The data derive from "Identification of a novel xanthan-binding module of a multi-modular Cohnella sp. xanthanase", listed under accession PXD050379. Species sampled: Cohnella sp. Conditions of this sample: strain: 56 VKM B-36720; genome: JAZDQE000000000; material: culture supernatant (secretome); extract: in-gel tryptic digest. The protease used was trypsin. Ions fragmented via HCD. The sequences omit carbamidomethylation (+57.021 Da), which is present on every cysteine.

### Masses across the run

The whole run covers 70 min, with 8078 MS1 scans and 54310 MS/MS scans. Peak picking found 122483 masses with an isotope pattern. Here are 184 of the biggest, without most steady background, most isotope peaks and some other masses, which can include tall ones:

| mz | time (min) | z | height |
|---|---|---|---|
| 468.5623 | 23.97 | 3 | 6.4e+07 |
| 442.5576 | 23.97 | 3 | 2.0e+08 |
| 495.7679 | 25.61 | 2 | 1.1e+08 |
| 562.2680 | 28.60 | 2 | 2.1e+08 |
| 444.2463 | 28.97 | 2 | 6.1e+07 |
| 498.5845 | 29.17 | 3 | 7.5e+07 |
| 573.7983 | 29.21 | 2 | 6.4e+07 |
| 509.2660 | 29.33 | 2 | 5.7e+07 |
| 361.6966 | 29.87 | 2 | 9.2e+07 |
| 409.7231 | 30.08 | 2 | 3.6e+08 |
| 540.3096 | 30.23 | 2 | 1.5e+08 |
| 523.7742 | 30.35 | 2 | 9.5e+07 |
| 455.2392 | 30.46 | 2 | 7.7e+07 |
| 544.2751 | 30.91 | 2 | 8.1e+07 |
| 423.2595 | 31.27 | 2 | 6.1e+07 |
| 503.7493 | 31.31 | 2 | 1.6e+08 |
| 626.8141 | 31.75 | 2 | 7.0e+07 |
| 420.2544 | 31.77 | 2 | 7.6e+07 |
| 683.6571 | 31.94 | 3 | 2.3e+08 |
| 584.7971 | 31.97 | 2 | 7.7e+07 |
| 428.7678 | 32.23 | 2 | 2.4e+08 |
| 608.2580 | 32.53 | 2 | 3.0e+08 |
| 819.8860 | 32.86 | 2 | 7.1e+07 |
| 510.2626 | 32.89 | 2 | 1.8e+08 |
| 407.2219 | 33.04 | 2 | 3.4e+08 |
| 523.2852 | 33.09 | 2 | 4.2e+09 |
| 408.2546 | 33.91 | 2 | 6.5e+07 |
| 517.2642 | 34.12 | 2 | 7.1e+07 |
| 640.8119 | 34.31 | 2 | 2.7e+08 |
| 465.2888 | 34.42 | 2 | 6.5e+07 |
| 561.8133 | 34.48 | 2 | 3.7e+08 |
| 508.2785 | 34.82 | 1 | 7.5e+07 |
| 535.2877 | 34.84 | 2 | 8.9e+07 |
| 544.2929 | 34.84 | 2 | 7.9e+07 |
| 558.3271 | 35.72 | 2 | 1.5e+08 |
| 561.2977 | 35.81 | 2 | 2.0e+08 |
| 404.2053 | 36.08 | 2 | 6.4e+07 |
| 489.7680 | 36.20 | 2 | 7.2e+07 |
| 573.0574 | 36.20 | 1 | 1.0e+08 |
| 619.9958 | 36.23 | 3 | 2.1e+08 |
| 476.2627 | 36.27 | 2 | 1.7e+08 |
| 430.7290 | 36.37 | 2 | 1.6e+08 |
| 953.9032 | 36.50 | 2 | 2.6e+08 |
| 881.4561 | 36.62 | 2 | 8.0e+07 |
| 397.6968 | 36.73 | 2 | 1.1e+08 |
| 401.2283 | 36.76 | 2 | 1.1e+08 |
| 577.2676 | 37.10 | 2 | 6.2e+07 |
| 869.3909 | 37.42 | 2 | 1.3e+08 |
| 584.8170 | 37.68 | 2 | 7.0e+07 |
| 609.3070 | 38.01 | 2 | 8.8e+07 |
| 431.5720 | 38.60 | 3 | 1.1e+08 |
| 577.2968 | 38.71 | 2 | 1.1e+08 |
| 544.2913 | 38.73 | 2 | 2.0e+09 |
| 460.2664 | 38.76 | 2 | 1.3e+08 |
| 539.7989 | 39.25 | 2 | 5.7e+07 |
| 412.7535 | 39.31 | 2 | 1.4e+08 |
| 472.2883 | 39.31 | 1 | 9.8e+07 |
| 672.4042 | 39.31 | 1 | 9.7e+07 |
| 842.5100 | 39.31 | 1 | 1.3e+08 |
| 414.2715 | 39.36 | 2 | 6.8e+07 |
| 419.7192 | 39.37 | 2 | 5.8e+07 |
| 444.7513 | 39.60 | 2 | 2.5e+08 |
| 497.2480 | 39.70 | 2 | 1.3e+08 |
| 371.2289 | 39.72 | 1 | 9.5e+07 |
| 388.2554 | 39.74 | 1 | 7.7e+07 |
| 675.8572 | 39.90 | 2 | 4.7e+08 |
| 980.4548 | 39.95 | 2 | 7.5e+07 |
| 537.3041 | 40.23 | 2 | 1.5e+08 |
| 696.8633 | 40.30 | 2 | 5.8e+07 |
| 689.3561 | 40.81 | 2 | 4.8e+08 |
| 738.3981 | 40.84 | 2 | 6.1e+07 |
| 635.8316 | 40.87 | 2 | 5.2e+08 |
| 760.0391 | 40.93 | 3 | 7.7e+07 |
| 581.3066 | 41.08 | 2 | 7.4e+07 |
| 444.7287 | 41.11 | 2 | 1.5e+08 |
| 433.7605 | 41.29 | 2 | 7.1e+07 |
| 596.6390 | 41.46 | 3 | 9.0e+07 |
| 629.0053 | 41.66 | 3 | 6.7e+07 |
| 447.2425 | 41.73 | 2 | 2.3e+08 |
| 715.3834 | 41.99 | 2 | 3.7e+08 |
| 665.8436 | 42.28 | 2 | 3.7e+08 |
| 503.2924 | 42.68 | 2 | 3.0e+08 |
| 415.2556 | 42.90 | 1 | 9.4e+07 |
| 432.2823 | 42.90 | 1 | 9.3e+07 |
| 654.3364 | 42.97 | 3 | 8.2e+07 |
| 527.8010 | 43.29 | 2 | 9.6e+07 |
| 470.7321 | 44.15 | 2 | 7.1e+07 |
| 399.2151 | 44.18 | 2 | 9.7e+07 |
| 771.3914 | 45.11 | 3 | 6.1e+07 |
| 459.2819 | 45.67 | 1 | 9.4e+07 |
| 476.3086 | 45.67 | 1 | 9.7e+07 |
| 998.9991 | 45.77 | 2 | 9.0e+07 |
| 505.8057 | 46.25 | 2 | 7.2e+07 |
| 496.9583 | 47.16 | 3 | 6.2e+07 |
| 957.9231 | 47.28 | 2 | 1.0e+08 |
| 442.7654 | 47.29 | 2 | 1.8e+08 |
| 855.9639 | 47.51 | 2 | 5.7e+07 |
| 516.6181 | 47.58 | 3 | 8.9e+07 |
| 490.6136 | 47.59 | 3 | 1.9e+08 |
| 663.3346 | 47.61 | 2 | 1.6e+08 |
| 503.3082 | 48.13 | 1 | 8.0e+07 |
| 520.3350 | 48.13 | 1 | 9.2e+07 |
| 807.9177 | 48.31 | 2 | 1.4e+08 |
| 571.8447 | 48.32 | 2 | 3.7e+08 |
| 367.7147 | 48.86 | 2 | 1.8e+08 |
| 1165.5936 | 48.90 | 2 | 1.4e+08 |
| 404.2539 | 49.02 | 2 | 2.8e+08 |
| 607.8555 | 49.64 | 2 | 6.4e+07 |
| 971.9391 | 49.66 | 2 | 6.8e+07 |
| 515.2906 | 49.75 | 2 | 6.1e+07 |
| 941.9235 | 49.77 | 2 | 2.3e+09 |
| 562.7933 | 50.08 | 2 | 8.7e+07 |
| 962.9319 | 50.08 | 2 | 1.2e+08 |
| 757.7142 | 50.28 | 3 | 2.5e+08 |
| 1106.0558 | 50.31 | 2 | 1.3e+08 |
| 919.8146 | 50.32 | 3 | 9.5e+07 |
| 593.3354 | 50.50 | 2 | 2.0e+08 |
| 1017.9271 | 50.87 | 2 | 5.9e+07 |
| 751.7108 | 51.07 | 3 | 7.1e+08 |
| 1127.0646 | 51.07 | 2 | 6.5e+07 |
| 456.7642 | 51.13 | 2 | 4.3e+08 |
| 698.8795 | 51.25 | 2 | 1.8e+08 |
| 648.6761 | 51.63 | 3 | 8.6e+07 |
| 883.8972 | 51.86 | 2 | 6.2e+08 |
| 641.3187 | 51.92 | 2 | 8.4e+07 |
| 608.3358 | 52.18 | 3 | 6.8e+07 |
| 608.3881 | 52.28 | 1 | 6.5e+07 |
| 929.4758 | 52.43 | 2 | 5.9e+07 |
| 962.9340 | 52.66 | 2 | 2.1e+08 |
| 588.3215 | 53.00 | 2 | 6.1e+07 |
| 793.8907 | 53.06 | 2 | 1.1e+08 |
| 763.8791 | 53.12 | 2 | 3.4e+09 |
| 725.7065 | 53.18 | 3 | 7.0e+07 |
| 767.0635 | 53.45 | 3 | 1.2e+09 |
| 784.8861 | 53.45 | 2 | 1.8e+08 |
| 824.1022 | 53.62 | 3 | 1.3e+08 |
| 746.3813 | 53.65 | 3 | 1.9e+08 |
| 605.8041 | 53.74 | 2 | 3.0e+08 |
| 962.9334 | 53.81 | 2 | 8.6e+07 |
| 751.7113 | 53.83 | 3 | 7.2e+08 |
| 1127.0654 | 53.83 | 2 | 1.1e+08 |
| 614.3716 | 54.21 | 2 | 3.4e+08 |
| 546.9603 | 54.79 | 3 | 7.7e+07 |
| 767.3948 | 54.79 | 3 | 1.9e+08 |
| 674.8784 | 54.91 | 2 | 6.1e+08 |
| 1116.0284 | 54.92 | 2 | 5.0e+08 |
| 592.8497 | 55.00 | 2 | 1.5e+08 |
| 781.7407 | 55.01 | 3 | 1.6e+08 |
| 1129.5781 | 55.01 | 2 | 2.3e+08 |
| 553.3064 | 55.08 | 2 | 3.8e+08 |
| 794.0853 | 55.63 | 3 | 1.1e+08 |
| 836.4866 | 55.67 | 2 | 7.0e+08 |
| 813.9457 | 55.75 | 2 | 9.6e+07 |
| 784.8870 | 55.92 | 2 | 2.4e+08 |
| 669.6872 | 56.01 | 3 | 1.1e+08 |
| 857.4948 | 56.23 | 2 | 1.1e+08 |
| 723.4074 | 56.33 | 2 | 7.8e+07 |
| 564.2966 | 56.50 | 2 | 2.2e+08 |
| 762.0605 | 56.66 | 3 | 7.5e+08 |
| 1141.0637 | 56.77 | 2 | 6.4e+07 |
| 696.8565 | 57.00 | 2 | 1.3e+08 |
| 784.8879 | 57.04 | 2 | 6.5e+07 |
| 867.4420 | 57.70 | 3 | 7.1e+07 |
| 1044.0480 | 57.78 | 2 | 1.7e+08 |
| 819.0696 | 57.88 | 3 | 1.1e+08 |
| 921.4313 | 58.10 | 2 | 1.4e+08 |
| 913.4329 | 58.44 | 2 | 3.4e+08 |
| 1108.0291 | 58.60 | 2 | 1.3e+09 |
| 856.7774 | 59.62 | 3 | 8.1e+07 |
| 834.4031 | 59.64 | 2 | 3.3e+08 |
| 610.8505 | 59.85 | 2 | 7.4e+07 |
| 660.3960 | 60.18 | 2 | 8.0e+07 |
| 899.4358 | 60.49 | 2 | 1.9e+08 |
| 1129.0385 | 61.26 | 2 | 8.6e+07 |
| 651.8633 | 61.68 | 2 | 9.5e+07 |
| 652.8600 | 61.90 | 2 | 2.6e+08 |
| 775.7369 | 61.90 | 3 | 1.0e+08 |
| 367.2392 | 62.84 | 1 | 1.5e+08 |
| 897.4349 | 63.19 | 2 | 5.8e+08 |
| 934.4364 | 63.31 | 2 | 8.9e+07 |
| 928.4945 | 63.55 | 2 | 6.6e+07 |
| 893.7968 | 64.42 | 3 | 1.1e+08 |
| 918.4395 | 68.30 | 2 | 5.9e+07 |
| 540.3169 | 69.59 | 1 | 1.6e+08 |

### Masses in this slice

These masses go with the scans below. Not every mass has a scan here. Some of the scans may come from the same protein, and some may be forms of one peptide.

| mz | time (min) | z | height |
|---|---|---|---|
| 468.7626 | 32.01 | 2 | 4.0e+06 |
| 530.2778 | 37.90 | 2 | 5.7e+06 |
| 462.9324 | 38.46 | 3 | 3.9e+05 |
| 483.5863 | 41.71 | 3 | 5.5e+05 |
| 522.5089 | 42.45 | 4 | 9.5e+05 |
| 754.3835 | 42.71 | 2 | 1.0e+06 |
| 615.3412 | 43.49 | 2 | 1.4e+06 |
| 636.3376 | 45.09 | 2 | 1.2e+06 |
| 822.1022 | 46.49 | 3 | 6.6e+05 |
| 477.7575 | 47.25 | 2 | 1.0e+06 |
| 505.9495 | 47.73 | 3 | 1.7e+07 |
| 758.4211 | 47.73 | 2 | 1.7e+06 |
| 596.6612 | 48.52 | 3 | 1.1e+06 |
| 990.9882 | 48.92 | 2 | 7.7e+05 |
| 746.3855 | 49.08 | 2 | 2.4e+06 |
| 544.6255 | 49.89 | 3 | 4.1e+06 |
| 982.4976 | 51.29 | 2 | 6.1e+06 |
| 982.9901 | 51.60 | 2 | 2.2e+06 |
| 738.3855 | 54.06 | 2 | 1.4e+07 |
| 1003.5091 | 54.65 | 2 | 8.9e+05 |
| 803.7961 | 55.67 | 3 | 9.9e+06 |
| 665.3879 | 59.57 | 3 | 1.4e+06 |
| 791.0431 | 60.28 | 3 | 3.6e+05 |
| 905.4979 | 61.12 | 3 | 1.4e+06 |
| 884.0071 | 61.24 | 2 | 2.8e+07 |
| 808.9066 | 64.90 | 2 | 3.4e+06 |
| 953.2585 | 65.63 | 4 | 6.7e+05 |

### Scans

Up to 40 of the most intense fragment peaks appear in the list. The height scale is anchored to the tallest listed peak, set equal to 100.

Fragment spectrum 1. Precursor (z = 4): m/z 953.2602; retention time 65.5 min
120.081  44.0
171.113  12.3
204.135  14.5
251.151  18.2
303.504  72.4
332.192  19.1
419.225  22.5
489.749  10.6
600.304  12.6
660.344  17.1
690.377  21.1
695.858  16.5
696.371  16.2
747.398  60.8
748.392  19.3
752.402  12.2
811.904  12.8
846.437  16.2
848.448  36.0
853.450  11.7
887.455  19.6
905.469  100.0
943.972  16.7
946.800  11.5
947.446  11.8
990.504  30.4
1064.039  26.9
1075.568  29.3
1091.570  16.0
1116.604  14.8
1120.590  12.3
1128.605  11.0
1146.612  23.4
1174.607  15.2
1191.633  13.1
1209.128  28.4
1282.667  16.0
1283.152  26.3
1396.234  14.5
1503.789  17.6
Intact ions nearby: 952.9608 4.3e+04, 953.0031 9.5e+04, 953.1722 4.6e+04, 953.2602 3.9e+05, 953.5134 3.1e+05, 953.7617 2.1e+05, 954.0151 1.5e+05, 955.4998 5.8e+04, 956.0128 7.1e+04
Best candidate: IHLETTGPEIVEAINSLDGKLDAFVAGIGTGGTISGAGK via the M+1 peak - 0.98
Protein: Cysteine synthase (cysK, A0ABT6TR73, Cohnella hashimotonis)
Labelled peaks:
ion	m/z
Imm-F	120.081
int VA	171.113
y2	204.135
b2	251.151
y4	332.192
y5	419.225
b9^2+	489.749
b12^2+	660.344
y8	690.377
b13^2+	695.858
y9	747.398
b7	752.402
y10	848.448
y11-H2O	887.455
y11	905.469
y13	1075.568
b10	1091.570
y14-H2O	1128.605
y14	1146.612
b23^2+	1209.128
b24^2+	1282.667
b27^2+	1396.234
b14	1503.789

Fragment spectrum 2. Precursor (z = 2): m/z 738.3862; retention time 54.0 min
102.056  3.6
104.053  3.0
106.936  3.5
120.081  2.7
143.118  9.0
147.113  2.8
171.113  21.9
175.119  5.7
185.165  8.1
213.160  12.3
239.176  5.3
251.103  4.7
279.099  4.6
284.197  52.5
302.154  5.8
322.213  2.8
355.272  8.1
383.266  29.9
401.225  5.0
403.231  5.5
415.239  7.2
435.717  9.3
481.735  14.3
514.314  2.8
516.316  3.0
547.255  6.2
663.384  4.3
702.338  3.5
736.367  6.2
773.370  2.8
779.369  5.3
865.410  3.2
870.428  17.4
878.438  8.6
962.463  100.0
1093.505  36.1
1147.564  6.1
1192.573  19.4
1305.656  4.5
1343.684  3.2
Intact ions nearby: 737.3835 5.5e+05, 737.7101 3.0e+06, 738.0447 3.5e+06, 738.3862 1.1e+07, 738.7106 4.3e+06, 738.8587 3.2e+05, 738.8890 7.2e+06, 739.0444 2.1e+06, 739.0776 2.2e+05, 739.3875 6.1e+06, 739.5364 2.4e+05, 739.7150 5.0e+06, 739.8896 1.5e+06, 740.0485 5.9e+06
Best candidate: AVIVMPETMSLER - 0.99
Protein: Cysteine synthase (cysK, A0ABT6TR73, Cohnella hashimotonis)
Labelled peaks:
ion	m/z
Imm-E	102.056
Imm-M	104.053
a2	143.118
b2	171.113
y1	175.119
int VI-CO	185.165
int VI	213.160
b3	284.197
a4	355.272
b4	383.266
y8^2+	481.735
y9^2+	547.255
y6	736.367
y7	865.410
y8	962.463
y9	1093.505
y10	1192.573
y11	1305.656
Probably co-isolated: LGEHNIDVLEGNEQFINAAK/3 at m/z 737.71, with y1 147.113, y4 403.231, y5 516.316, y6 663.384, b7 779.369, b8 878.438

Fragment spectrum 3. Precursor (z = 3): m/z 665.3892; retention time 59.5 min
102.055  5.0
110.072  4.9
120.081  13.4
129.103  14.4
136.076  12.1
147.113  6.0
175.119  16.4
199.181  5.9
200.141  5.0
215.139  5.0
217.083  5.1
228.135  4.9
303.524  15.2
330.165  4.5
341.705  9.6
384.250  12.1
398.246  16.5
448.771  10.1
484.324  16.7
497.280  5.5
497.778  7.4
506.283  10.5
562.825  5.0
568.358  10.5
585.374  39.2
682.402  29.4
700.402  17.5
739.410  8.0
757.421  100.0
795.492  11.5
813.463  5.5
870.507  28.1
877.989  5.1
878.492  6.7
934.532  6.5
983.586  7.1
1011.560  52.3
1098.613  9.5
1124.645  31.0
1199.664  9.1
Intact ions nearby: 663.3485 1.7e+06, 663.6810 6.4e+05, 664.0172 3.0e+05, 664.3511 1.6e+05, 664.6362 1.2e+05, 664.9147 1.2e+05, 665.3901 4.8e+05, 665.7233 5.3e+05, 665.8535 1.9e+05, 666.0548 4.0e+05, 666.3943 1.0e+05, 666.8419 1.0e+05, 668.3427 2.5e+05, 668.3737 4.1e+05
Best candidate: [+27.9949]-AKIVQNITDLIGDTPLVR - 0.70; other - 0.30
Protein: Cysteine synthase (cysK, A0ABT6TR73, Cohnella hashimotonis), if the peptide is right
Labelled peaks:
ion	m/z
y1	175.119
a2	200.141
int IT	215.139
int TD	217.083
b2	228.135
int ITD	330.165
b7^2+	398.246
b8^2+	448.771
y4	484.324
b9-H2O^2+	497.280
b9^2+	506.283
b10^2+	562.825
y5	585.374
b6	682.402
y6	700.402
y7-H2O	739.410
y7	757.421
y8	870.507
y9	983.586
b9	1011.560
y10	1098.613
b10	1124.645
y11	1199.664

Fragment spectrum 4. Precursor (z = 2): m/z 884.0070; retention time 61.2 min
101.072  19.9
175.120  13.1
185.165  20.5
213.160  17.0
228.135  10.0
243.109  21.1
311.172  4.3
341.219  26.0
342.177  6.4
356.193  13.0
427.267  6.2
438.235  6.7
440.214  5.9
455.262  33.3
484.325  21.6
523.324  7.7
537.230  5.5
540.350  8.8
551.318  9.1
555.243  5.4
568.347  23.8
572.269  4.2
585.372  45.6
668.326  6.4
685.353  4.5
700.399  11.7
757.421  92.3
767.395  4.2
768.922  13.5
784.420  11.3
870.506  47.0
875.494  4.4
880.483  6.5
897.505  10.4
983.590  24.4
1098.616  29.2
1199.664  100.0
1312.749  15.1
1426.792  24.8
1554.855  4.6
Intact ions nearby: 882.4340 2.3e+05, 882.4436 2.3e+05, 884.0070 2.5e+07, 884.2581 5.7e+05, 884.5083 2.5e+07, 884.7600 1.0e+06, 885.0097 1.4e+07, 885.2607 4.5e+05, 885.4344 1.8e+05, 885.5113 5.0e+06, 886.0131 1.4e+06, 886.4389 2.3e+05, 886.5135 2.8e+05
Best candidate: IVQNITDLIGDTPLVR - 0.99
Protein: Cysteine synthase (cysK, A0ABT6TR73, Cohnella hashimotonis)
Labelled peaks:
ion	m/z
Imm-Q	101.072
y1	175.120
a2	185.165
b2	213.160
int VQ	228.135
int QN	243.109
b3	341.219
int VQN	342.177
int QNI	356.193
a4	427.267
b4-NH3	438.235
b4	455.262
y4	484.325
a5	540.350
b5-NH3	551.318
b5	568.347
y5	585.372
y6	700.399
y7	757.421
b7-NH3	767.395
y14-H2O^2+	768.922
b7	784.420
y8	870.506
prec-NH3^2+	875.494
b8-NH3	880.483
b8	897.505
y9	983.590
y10	1098.616
y11	1199.664
y12	1312.749
y13	1426.792
y14	1554.855

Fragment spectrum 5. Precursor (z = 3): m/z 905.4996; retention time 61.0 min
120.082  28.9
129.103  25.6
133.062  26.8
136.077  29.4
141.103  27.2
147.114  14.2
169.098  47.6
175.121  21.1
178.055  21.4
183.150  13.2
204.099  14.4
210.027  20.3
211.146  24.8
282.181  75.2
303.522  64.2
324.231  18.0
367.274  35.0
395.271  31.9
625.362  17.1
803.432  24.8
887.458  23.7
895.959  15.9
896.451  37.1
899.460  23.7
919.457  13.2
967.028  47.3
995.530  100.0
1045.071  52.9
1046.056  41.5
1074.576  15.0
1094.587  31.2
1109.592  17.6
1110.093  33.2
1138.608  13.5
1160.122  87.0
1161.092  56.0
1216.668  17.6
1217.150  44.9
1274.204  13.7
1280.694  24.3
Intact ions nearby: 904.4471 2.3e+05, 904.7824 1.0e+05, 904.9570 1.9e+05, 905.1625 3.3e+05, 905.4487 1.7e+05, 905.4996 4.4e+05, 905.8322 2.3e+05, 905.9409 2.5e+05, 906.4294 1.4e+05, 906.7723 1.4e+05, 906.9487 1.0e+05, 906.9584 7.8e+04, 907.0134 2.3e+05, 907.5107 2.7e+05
Best candidate: APLITEVGPDVEVLSVYKDEIVTAR via the M+1 peak - 0.90
Protein: Pyridoxal 5'-phosphate synthase subunit PdxT (pdxT, A0ABT6TS31, Cohnella hashimotonis)
Labelled peaks:
ion	m/z
Imm-Y	136.077
a2	141.103
b2	169.098
y1	175.121
int PL-CO	183.150
int PL	211.146
b3	282.181
int PLI	324.231
a4	367.274
b4	395.271
b6	625.362
y7	803.432
y17^2+	967.028
y18^2+	995.530
y19^2+	1045.071
b11-H2O	1074.576
y9	1094.587
y20^2+	1109.592
y20^2+ isotope	1110.093
y21^2+	1160.122
y22^2+	1216.668
y11	1280.694

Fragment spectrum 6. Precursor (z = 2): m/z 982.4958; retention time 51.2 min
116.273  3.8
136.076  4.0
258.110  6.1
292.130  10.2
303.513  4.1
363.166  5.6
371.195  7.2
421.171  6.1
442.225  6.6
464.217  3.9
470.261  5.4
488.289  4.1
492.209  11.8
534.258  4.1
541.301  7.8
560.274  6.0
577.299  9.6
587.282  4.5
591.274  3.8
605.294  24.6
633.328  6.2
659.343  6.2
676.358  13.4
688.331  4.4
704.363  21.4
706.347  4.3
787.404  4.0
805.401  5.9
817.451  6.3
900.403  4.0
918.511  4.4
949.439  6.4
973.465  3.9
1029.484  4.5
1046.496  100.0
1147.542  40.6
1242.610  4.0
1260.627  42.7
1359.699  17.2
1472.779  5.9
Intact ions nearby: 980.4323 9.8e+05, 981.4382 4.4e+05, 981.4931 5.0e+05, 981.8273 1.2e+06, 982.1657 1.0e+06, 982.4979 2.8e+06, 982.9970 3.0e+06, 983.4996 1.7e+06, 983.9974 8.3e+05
Best candidate: AYGAELVLTPGSEGMNGAVK - 0.99
Protein: Cysteine synthase (cysK, A0ABT6TR73, Cohnella hashimotonis)
Labelled peaks:
ion	m/z
Imm-Y	136.076
int GAE	258.110
b3	292.130
b4	363.166
int GAEL	371.195
int YGAE	421.171
a5	464.217
y5	488.289
b5	492.209
a6	577.299
b6-H2O	587.282
b6	605.294
b7	704.363
b8	817.451
y10	949.439
y11	1046.496
y12	1147.542
y13-H2O	1242.610
y13	1260.627
y14	1359.699
y15	1472.779

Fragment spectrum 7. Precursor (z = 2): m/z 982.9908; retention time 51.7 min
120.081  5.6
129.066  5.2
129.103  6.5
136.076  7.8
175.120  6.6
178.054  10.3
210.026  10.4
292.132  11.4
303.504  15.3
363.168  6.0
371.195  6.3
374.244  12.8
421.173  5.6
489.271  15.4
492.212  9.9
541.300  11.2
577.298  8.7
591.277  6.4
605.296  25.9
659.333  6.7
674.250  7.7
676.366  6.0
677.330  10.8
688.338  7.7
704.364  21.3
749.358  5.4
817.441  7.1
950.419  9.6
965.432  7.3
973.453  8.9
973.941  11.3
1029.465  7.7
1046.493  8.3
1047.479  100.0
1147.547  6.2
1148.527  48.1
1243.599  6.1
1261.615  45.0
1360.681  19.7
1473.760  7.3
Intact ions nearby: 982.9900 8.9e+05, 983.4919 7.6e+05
Relative to scan 6, this peptide measures about 0.99 Da heavier. Recurring here: scan 6's b3, b4, b5, b6, b7 and b8. Shifted by that mass: scan 6's y5 to 489.271, y10 to 950.419, y11 to 1047.479, y12 to 1148.527, y13 to 1261.615.
Best candidate: AYGAELVLTPGSEGMN[+0.9840]GAVK - 0.99
Protein: Cysteine synthase (cysK, A0ABT6TR73, Cohnella hashimotonis)
Labelled peaks:
ion	m/z
int GA	129.066
y1-H2O	129.103
Imm-Y	136.076
b3	292.132
b4	363.168
int GAEL	371.195
y4	374.244
int YGAE	421.173
y5	489.271
b5	492.212
a6	577.298
b6	605.296
a7	676.366
y7	677.330
b7	704.364
b8	817.441
y10	950.419
y11-H2O	1029.465
y11	1047.479
y12	1148.527
y13-H2O	1243.599
y13	1261.615
y14	1360.681
y15	1473.760

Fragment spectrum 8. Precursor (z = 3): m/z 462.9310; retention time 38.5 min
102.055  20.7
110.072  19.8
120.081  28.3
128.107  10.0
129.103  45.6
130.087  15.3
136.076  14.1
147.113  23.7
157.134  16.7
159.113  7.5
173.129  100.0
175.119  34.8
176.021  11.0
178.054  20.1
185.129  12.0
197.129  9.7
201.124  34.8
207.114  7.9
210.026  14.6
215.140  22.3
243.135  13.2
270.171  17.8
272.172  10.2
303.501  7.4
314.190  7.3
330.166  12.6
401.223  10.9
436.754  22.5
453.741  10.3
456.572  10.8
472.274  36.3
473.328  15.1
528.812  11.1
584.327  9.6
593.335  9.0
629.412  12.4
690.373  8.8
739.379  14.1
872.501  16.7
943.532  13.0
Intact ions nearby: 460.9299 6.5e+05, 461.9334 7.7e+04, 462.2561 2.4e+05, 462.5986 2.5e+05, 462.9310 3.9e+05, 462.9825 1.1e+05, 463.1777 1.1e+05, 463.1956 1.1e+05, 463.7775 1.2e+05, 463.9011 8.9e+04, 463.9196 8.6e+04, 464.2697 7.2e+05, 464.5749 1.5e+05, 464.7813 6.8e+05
Best candidate: SIELAGGEGVAVKR via the M+1 peak - 0.99
Protein: Pyridoxal 5'-phosphate synthase subunit PdxT (pdxT, A0ABT6TS31, Cohnella hashimotonis)
Labelled peaks:
ion	m/z
Imm-E	102.055
int LA-CO	157.134
a2	173.129
y1	175.119
int LA	185.129
b2	201.124
int IE-CO	215.140
int IE	243.135
b3	330.166
y9^2+	436.754
y10^2+	472.274
y4	473.328
y11^2+	528.812
y12-H2O^2+	584.327
y12^2+	593.335
y6	629.412
y9	872.501
y10	943.532

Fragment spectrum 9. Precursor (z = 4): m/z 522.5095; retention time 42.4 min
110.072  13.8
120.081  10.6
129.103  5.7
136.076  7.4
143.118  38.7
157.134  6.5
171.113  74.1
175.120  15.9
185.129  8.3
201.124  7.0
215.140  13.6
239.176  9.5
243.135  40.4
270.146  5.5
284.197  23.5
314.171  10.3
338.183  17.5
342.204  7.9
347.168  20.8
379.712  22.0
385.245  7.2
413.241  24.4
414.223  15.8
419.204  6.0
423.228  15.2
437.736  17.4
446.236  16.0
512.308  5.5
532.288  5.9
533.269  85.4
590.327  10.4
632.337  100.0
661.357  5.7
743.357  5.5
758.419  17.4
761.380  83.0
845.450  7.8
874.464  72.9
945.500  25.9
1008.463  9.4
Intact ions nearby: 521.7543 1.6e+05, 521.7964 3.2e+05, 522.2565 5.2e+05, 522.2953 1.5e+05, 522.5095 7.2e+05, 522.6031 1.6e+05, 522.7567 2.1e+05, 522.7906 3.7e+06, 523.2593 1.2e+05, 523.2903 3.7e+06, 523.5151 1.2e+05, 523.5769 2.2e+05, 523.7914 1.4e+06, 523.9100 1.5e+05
Best candidate: QGHLLAASYHPELTDDYR via the M+1 peak - 0.60; other - 0.40
Protein: Pyridoxal 5'-phosphate synthase subunit PdxT (pdxT, A0ABT6TS31, Cohnella hashimotonis), if the peptide is right
Labelled peaks:
ion	m/z
Imm-H	110.072
Imm-Y	136.076
y1	175.120
y2	338.183
b4-NH3	419.204
b5-NH3	532.288
b8-NH3	761.380
y8	1008.463

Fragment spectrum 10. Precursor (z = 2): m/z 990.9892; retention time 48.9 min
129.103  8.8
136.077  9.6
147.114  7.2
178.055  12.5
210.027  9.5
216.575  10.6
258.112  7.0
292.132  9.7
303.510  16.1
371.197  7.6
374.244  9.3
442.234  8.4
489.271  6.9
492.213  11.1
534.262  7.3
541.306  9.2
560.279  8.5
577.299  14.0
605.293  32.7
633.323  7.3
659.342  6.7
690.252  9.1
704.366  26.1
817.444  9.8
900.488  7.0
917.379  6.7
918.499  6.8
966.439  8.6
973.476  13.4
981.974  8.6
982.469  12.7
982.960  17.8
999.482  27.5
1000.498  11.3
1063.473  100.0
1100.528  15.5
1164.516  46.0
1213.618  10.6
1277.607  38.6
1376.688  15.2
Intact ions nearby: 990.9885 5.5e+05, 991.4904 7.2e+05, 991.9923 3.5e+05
Against scan 7, this peptide measures about 16.00 Da heavier. The peaks in common include scan 7's b3, b5, b6, b7, b8, y4 and y5. Moved by the same mass: that scan's y11 to 1063.473, y12 to 1164.516, y13 to 1277.607, y14 to 1376.688.
Best candidate: AYGAELVLTPGSEGM[+15.9949]N[+0.9840]GAVK - 0.75; AYGAELVLTP[+15.9949]GSEGMN[+0.9840]GAVK - 0.10
Protein: Cysteine synthase (cysK, A0ABT6TR73, Cohnella hashimotonis)
Labelled peaks (top candidate):
ion	m/z
y1-H2O	129.103
Imm-Y	136.077
y1	147.114
int GAE	258.112
b3	292.132
int GAEL	371.197
y4	374.244
y5	489.271
b5	492.213
a6	577.299
b6	605.293
b7	704.366
b8	817.444
b9-H2O	900.488
b9	918.499
y10	966.439
prec-H2O^2+	981.974
prec-NH3^2+	982.469
y11-CH4SO	999.482
y11	1063.473
y12-CH4SO	1100.528
y12	1164.516
y13-CH4SO	1213.618
y13	1277.607
y14	1376.688

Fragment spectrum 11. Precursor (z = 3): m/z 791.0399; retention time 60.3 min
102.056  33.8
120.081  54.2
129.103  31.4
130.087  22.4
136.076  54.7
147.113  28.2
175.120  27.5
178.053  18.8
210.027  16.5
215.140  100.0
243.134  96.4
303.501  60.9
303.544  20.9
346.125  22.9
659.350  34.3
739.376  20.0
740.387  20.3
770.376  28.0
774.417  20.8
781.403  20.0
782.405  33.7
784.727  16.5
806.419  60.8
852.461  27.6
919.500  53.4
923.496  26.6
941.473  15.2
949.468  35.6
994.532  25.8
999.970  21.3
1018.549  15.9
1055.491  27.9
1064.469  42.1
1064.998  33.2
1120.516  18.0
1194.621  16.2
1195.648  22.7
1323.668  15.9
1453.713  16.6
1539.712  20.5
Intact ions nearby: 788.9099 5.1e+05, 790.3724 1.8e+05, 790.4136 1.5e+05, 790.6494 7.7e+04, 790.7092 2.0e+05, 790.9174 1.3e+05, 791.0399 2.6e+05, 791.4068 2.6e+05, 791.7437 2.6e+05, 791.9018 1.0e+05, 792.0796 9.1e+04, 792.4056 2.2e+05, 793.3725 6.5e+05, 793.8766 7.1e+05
Best candidate: IEETEDISEEAEAALMEFGKK via the M+2 peak - 0.90
Protein: Peptidoglycan DD-metalloendopeptidase family protein (KB449_36025, A0ABT6TVN8, Cohnella hashimotonis)
Labelled peaks:
ion	m/z
Imm-E	102.056
Imm-F	120.081
y1-H2O	129.103
y1-NH3	130.087
y1	147.113
a2	215.140
b2	243.134
int TED	346.125
y6	739.376
y14^2+	770.376
y7	852.461
y8	923.496
y9	994.532
y19-NH3^2+	1055.491
y11	1194.621
y12	1323.668
y14	1539.712

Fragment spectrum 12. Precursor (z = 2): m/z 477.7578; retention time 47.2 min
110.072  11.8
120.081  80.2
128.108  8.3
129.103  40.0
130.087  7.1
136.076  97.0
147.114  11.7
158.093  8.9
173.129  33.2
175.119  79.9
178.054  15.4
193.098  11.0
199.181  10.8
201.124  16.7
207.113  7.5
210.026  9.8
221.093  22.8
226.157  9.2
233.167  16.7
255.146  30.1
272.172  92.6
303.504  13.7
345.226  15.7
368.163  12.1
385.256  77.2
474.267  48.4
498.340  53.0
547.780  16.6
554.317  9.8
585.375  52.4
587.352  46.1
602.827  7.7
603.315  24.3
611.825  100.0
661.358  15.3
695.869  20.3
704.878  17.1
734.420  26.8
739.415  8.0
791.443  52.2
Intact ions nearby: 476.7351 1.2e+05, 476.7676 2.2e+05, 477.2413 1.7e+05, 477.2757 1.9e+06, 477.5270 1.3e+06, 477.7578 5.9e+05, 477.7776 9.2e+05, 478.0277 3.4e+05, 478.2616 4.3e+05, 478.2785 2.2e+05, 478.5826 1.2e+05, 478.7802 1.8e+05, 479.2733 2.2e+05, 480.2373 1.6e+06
Best candidate: YGFIEAVR - 0.99
Protein: Pyridoxal 5'-phosphate synthase subunit PdxT (pdxT, A0ABT6TS31, Cohnella hashimotonis)
Labelled peaks:
ion	m/z
Imm-F	120.081
Imm-Y	136.076
y1-NH3	158.093
y1	175.119
a2	193.098
b2	221.093
y3	345.226
b3	368.163
y4	474.267
y5	587.352
y6	734.420
y7	791.443

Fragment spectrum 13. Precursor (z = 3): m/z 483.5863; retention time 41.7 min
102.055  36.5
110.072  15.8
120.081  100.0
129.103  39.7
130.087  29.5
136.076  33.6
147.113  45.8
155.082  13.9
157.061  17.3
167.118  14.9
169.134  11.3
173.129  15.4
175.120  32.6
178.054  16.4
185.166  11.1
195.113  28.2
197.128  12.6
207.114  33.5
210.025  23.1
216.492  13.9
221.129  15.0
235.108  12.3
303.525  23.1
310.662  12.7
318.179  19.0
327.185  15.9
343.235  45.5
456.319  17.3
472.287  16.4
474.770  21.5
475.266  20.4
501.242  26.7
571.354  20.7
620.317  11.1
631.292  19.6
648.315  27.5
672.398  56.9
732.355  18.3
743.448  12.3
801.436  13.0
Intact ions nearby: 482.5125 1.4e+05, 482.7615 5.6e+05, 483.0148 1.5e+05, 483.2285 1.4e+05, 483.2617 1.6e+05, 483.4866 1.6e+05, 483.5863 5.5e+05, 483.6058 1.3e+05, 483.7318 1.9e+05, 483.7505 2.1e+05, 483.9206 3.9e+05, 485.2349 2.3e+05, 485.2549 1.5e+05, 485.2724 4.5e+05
Best candidate: QRESFETDLPVK - 0.99
Protein: Pyridoxal 5'-phosphate synthase subunit PdxT (pdxT, A0ABT6TS31, Cohnella hashimotonis)
Labelled peaks:
ion	m/z
Imm-E	102.055
Imm-F	120.081
y1-H2O	129.103
y1-NH3	130.087
y1	147.113
int PV-CO	169.134
int PV	197.128
int SF-CO	207.114
int SF	235.108
y3	343.235
y4	456.319
b4	501.242
y5	571.354
a5	620.317
b5-NH3	631.292
b5	648.315
y6	672.398
y7	801.436

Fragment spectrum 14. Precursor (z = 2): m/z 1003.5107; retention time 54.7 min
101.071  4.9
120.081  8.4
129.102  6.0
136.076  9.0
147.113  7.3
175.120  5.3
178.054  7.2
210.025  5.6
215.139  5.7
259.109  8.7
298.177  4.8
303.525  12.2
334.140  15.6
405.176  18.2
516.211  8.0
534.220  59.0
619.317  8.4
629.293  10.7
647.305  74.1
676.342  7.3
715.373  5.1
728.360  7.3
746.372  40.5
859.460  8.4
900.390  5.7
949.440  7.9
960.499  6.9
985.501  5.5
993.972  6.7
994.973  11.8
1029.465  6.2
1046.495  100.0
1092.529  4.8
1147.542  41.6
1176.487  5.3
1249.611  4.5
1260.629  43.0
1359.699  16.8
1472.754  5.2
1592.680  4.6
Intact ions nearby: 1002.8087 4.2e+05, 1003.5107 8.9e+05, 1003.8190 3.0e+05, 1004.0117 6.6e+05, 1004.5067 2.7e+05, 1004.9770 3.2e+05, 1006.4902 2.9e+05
Compared with scan 6, this peptide measures about 42.03 Da heavier. Recurring here: that scan's y10, y11, y12, y13 and y14.
Best candidate: [+42.0106]-AYGAELVLTPGSEGMNGAVK - 0.75; other - 0.25
Protein: Cysteine synthase (cysK, A0ABT6TR73, Cohnella hashimotonis), if the peptide is right
Labelled peaks:
ion	m/z
y1-H2O	129.102
Imm-Y	136.076
y1	147.113
int LT	215.139
b2-H2O	259.109
b3	334.140
b4	405.176
b5-H2O	516.211
b5	534.220
y6	619.317
b6-H2O	629.293
b6	647.305
y7	676.342
b7-H2O	728.360
b7	746.372
b8	859.460
y10	949.440
b9	960.499
y11-NH3	1029.465
y11	1046.495
y12	1147.542
y13	1260.629
y14	1359.699

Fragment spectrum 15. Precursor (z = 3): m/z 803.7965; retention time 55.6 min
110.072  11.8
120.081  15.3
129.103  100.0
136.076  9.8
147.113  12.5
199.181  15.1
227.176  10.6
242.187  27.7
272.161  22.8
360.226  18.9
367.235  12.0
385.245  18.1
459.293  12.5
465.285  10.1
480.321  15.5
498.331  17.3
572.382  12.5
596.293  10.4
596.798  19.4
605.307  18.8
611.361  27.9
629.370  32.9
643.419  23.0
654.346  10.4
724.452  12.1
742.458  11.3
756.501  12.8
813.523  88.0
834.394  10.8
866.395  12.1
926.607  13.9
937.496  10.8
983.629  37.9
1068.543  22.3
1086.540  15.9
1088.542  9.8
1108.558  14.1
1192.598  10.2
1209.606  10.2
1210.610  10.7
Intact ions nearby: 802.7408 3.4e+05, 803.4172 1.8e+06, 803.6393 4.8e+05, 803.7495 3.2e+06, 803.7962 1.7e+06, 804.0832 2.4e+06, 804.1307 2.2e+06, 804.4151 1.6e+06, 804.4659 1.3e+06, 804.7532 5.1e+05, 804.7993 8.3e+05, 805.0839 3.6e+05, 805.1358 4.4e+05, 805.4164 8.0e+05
Best candidate: LKPGGTIVEATSGNTGIGLALVAAAK - 0.90
Protein: Cysteine synthase (cysK, A0ABT6TR73, Cohnella hashimotonis)
Labelled peaks:
ion	m/z
y1-H2O	129.103
y1	147.113
b2	242.187
y3-NH3	272.161
y4	360.226
y5	459.293
y6	572.382
y7	643.419
b14-H2O^2+	654.346
y8	756.501
y9	813.523
y10	926.607
y11	983.629

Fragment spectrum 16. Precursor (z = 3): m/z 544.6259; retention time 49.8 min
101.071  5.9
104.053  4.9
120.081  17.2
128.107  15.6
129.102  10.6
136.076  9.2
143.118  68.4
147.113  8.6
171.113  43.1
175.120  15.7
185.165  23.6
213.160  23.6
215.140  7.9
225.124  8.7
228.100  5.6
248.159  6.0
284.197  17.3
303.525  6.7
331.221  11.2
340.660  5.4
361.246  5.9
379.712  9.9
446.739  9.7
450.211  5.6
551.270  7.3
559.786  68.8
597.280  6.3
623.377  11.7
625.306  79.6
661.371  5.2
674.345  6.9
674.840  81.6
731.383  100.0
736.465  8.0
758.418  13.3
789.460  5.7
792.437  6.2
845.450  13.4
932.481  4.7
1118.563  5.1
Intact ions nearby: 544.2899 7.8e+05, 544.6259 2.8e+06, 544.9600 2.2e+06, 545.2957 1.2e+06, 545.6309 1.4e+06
Relative to scan 2, the neutral mass is about 156.10 Da heavier. Shared peaks include that scan's b2, b3 and y1. Moved by the same mass, divided by the ion's charge: scan 2's y8 to 1118.563 (y9 here), y8^2+ to 559.786 (y9^2+ here), y9^2+ to 625.306 (y10^2+ here).
Best candidate: AVIVMPETMSLERR - 0.99
Protein: Cysteine synthase (cysK, A0ABT6TR73, Cohnella hashimotonis)
Labelled peaks:
ion	m/z
Imm-M	104.053
a2	143.118
b2	171.113
y1	175.120
int VI-CO	185.165
int VI	213.160
b3	284.197
y2	331.221
y7^2+	446.739
y9-NH3^2+	551.270
y9^2+	559.786
y10^2+	625.306
y11^2+	674.840
y12^2+	731.383
y9	1118.563

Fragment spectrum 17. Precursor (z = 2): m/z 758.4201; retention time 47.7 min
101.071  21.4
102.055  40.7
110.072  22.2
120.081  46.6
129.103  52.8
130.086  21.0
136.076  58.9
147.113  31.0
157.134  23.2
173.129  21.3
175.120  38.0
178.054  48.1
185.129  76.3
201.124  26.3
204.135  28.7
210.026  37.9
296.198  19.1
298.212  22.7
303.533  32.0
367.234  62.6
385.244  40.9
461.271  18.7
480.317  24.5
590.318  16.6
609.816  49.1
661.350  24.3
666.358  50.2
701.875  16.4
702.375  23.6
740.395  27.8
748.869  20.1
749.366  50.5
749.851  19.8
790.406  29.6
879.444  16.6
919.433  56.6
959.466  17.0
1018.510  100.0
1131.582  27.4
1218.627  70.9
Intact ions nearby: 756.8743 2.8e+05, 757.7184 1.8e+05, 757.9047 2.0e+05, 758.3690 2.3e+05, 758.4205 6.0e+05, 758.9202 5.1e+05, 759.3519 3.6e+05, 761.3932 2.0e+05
Best candidate: IAISIVEEAEKEGK - 0.99
Protein: Cysteine synthase (cysK, A0ABT6TR73, Cohnella hashimotonis)
Labelled peaks:
ion	m/z
Imm-E	102.055
y1-H2O	129.103
y1-NH3	130.086
y1	147.113
a2	157.134
int IS-CO	173.129
b2	185.129
int IS	201.124
y2	204.135
b3	298.212
b4-H2O	367.234
b4	385.244
y4	461.271
b5-H2O	480.317
y5	590.318
y11^2+	609.816
y6	661.350
y12^2+	666.358
y13^2+	701.875
y13^2+ isotope	702.375
y7	790.406
y8	919.433
y9	1018.510
y10	1131.582
y11	1218.627

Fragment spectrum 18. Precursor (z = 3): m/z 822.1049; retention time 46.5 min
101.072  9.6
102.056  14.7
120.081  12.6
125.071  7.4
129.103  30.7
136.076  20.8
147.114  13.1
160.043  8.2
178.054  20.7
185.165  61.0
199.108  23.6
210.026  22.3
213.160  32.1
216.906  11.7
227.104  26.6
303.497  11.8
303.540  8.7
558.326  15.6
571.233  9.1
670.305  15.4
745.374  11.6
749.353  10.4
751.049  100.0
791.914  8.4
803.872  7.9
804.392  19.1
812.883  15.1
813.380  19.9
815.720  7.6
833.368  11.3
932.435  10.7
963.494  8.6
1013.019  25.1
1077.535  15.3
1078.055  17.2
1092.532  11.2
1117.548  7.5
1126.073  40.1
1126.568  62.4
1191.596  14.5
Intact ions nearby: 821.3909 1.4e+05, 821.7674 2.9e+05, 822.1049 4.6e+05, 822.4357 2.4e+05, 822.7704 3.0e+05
Best candidate: IVPEGSAEVYVKVEYQNPGASVK via the M+1 peak - 0.90
Protein: Cysteine synthase (cysK, A0ABT6TR73, Cohnella hashimotonis)
Labelled peaks:
ion	m/z
Imm-Q	101.072
Imm-E	102.056
y1-H2O	129.103
Imm-Y	136.076
y1	147.114
a2	185.165
int PE-CO	199.108
b2	213.160
int PE	227.104
y6	558.326
int PEGSAE	571.233
y21^3+	751.049
y9	963.494
y19^2+	1013.019
y20^2+	1077.535
y10	1092.532
y21-NH3^2+	1117.548
y21^2+	1126.073
b11-H2O	1126.568
y11	1191.596

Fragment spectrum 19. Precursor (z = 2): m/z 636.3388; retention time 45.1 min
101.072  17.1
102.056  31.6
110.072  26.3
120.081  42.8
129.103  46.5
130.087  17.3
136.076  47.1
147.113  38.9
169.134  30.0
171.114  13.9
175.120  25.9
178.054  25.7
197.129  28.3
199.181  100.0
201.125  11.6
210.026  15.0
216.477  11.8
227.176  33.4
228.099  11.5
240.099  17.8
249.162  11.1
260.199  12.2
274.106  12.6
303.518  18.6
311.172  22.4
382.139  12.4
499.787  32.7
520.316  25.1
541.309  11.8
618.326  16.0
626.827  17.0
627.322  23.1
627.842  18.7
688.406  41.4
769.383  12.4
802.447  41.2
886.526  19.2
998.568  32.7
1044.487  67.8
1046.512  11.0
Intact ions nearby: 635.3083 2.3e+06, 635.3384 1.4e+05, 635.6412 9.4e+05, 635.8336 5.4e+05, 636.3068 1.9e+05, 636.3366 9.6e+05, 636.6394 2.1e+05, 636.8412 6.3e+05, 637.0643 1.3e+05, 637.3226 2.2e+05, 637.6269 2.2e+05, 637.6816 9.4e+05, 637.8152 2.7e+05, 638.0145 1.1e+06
Best candidate: DGTPVNPAPYLK - 0.95
Protein: Peptidoglycan DD-metalloendopeptidase family protein (KB449_36025, A0ABT6TVN8, Cohnella hashimotonis)
Labelled peaks:
ion	m/z
y1-H2O	129.103
y1-NH3	130.087
Imm-Y	136.076
y1	147.113
y2	260.199
b3	274.106
int PVN	311.172
y9^2+	499.787
y4	520.316
y10-H2O^2+	541.309
prec-H2O^2+	627.322
y6	688.406
y7	802.447
y9	998.568

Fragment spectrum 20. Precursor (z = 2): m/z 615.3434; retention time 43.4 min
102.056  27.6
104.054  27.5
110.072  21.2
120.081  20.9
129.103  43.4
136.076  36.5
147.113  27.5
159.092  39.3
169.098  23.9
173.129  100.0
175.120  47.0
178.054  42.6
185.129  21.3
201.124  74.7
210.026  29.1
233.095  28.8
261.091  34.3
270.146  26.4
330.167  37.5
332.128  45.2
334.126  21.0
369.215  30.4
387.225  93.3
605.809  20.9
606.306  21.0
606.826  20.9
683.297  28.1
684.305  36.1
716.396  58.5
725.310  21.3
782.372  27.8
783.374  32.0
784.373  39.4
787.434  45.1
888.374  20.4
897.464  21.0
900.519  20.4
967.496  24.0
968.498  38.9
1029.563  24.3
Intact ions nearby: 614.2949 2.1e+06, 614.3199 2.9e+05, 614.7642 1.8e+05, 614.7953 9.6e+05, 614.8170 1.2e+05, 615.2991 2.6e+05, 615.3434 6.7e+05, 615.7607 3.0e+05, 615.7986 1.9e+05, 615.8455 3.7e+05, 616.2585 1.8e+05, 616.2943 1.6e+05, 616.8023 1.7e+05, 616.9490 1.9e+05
Best candidate: SIELAGGEGVAVK - 0.90
Protein: Pyridoxal 5'-phosphate synthase subunit PdxT (pdxT, A0ABT6TS31, Cohnella hashimotonis)
Labelled peaks:
ion	m/z
Imm-E	102.056
y1-H2O	129.103
y1	147.113
a2	173.129
b2	201.124
b3	330.167
prec-NH3^2+	606.826
y8	716.396
y9	787.434
y10	900.519
y11	1029.563

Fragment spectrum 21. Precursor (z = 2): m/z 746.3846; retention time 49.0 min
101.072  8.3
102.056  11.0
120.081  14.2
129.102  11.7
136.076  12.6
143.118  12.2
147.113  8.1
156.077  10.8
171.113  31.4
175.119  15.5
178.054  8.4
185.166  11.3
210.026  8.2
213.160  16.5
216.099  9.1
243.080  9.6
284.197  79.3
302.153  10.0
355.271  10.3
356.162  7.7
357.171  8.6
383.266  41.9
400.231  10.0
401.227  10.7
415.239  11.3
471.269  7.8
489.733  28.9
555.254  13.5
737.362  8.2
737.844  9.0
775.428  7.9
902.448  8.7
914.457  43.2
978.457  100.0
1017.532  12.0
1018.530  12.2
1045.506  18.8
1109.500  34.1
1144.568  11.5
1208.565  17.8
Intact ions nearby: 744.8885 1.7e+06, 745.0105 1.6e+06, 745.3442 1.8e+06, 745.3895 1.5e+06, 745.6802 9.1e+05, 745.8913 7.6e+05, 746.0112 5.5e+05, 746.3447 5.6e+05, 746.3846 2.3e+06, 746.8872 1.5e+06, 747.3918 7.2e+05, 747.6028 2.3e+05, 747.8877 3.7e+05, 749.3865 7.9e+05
Relative to scan 2, this peptide measures about 16.00 Da heavier. Shared peaks include scan 2's b2, b3, b4 and y1. Moved by the same mass, divided by the ion's charge: that scan's y8 to 978.457, y8^2+ to 489.733, y9 to 1109.500, y9^2+ to 555.254, y10 to 1208.565.
Best candidate: AVIVMPETM[+15.9949]SLER - 0.90
Protein: Cysteine synthase (cysK, A0ABT6TR73, Cohnella hashimotonis)
Labelled peaks:
ion	m/z
Imm-E	102.056
a2	143.118
b2	171.113
y1	175.119
int VI-CO	185.166
int VI	213.160
b3	284.197
a4	355.271
b4	383.266
y8^2+	489.733
y9^2+	555.254
y8-CH4SO	914.457
y8	978.457
y9-CH4SO	1045.506
y9	1109.500
y10-CH4SO	1144.568
y10	1208.565

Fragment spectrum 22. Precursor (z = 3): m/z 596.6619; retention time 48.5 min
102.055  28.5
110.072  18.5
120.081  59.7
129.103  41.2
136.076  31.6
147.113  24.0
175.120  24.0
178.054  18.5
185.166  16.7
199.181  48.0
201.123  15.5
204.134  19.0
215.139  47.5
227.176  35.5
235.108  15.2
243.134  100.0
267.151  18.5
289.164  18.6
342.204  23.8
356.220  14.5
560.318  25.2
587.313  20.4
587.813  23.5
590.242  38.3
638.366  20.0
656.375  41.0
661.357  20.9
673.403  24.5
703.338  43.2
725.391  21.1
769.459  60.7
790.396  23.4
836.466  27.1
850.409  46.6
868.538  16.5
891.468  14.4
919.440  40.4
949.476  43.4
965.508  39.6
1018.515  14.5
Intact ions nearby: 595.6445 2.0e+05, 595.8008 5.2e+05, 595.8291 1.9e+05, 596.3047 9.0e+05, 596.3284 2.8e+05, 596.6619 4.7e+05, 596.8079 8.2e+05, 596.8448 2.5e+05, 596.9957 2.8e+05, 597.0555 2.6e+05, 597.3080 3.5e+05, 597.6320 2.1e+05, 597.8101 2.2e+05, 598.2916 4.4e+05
Best candidate: DRIAISIVEEAEKEGK via the M+1 peak - 0.99
Protein: Cysteine synthase (cysK, A0ABT6TR73, Cohnella hashimotonis)
Labelled peaks:
ion	m/z
Imm-E	102.055
y1-H2O	129.103
y1	147.113
y2	204.134
int IVE	342.204
b6-H2O	638.366
b6	656.375
y6	661.357
b7	769.459
y7	790.396
y15^2+	836.466
b8	868.538
y8	919.440
y9	1018.515

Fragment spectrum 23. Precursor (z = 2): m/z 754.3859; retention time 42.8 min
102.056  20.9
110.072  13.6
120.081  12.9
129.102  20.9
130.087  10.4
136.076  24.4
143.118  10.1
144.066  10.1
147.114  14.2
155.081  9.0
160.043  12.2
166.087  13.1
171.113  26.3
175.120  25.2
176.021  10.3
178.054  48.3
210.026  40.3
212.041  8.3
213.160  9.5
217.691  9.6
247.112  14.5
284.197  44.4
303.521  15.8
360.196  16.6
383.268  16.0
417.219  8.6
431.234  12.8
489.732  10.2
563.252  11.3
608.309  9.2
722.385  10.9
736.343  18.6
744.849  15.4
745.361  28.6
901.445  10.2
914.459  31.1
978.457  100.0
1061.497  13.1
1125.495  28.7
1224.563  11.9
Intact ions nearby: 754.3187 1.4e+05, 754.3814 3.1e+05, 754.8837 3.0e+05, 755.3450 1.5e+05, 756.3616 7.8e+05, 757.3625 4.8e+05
Against scan 21, the neutral mass is about 16.00 Da heavier. Recurring here: that scan's b2, b3, b4, y1, y8 and y8^2+. Shifted by that mass, divided by the ion's charge: scan 21's y9 to 1125.495, y9^2+ to 563.252, y10 to 1224.563.
Best candidate: AVIVM[+15.9949]PETM[+15.9949]SLER - 0.90
Protein: Cysteine synthase (cysK, A0ABT6TR73, Cohnella hashimotonis)
Labelled peaks:
ion	m/z
Imm-E	102.056
a2	143.118
b2	171.113
y1	175.120
int VI	213.160
int VM[+15.9949]	247.112
b3	284.197
int IVM[+15.9949]	360.196
b4	383.268
y8^2+	489.732
y9^2+	563.252
prec-CH4SO^2+	722.385
y8-CH4SO	914.459
y8	978.457
y9-CH4SO	1061.497
y9	1125.495
y10	1224.563

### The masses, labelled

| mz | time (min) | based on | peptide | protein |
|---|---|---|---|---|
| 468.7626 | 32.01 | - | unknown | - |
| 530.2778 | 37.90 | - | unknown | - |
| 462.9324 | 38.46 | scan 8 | SIELAGGEGVAVKR via the M+1 peak | pdxT |
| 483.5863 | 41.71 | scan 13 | QRESFETDLPVK | pdxT |
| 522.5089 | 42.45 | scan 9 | QGHLLAASYHPELTDDYR via the M+1 peak (uncertain) | pdxT, if the peptide is right |
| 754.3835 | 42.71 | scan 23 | AVIVM[+15.9949]PETM[+15.9949]SLER | cysK |
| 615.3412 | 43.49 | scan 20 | SIELAGGEGVAVK | pdxT |
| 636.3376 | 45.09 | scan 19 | DGTPVNPAPYLK | Peptidoglycan DD-metalloendopeptidase family protein (A0ABT6TVN8) |
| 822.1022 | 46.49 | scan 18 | IVPEGSAEVYVKVEYQNPGASVK via the M+1 peak | cysK |
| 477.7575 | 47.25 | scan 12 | YGFIEAVR | pdxT |
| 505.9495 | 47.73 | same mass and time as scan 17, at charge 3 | IAISIVEEAEKEGK | cysK |
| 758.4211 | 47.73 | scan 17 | IAISIVEEAEKEGK | cysK |
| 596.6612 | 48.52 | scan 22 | DRIAISIVEEAEKEGK via the M+1 peak | cysK |
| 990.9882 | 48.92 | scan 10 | AYGAELVLTPGSEGM[+15.9949]N[+0.9840]GAVK (site uncertain) | cysK |
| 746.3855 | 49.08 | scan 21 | AVIVMPETM[+15.9949]SLER | cysK |
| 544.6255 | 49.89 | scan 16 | AVIVMPETMSLERR | cysK |
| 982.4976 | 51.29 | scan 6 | AYGAELVLTPGSEGMNGAVK | cysK |
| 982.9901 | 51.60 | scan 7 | AYGAELVLTPGSEGMN[+0.9840]GAVK | cysK |
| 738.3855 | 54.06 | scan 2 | AVIVMPETMSLER | cysK |
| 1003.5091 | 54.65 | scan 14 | [+42.0106]-AYGAELVLTPGSEGMNGAVK (uncertain) | cysK, if the peptide is right |
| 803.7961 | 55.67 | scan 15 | LKPGGTIVEATSGNTGIGLALVAAAK | cysK |
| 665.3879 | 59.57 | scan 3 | [+27.9949]-AKIVQNITDLIGDTPLVR (uncertain) | cysK, if the peptide is right |
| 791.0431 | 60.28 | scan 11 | IEETEDISEEAEAALMEFGKK via the M+2 peak | Peptidoglycan DD-metalloendopeptidase family protein (A0ABT6TVN8) |
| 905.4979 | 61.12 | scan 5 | APLITEVGPDVEVLSVYKDEIVTAR via the M+1 peak | pdxT |
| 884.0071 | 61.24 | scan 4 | IVQNITDLIGDTPLVR | cysK |
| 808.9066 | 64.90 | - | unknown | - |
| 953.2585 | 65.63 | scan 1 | IHLETTGPEIVEAINSLDGKLDAFVAGIGTGGTISGAGK via the M+1 peak | cysK |

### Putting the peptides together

- Scans 1, 2, 4, 6, 7, 10, 15, 16, 17, 18, 21, 22 and 23: 9 peptides of Cysteine synthase (cysK, A0ABT6TR73, Cohnella hashimotonis). These scans cover residues 4-19, 23-87, 91-104, 109-128 and 154-192 of its 312 residues. Scans 3 and 14 may belong here too.
- Scans 5, 8, 12, 13 and 20: 5 peptides of Pyridoxal 5'-phosphate synthase subunit PdxT (pdxT, A0ABT6TS31, Cohnella hashimotonis). These scans cover residues 18-31, 58-65, 111-122 and 135-159 of its 193 residues. Scan 9 may belong here too.
- Scans 11 and 19: 2 peptides of Peptidoglycan DD-metalloendopeptidase family protein (KB449_36025, A0ABT6TVN8, Cohnella hashimotonis). These scans cover residues 223-243 and 381-392 of its 392 residues.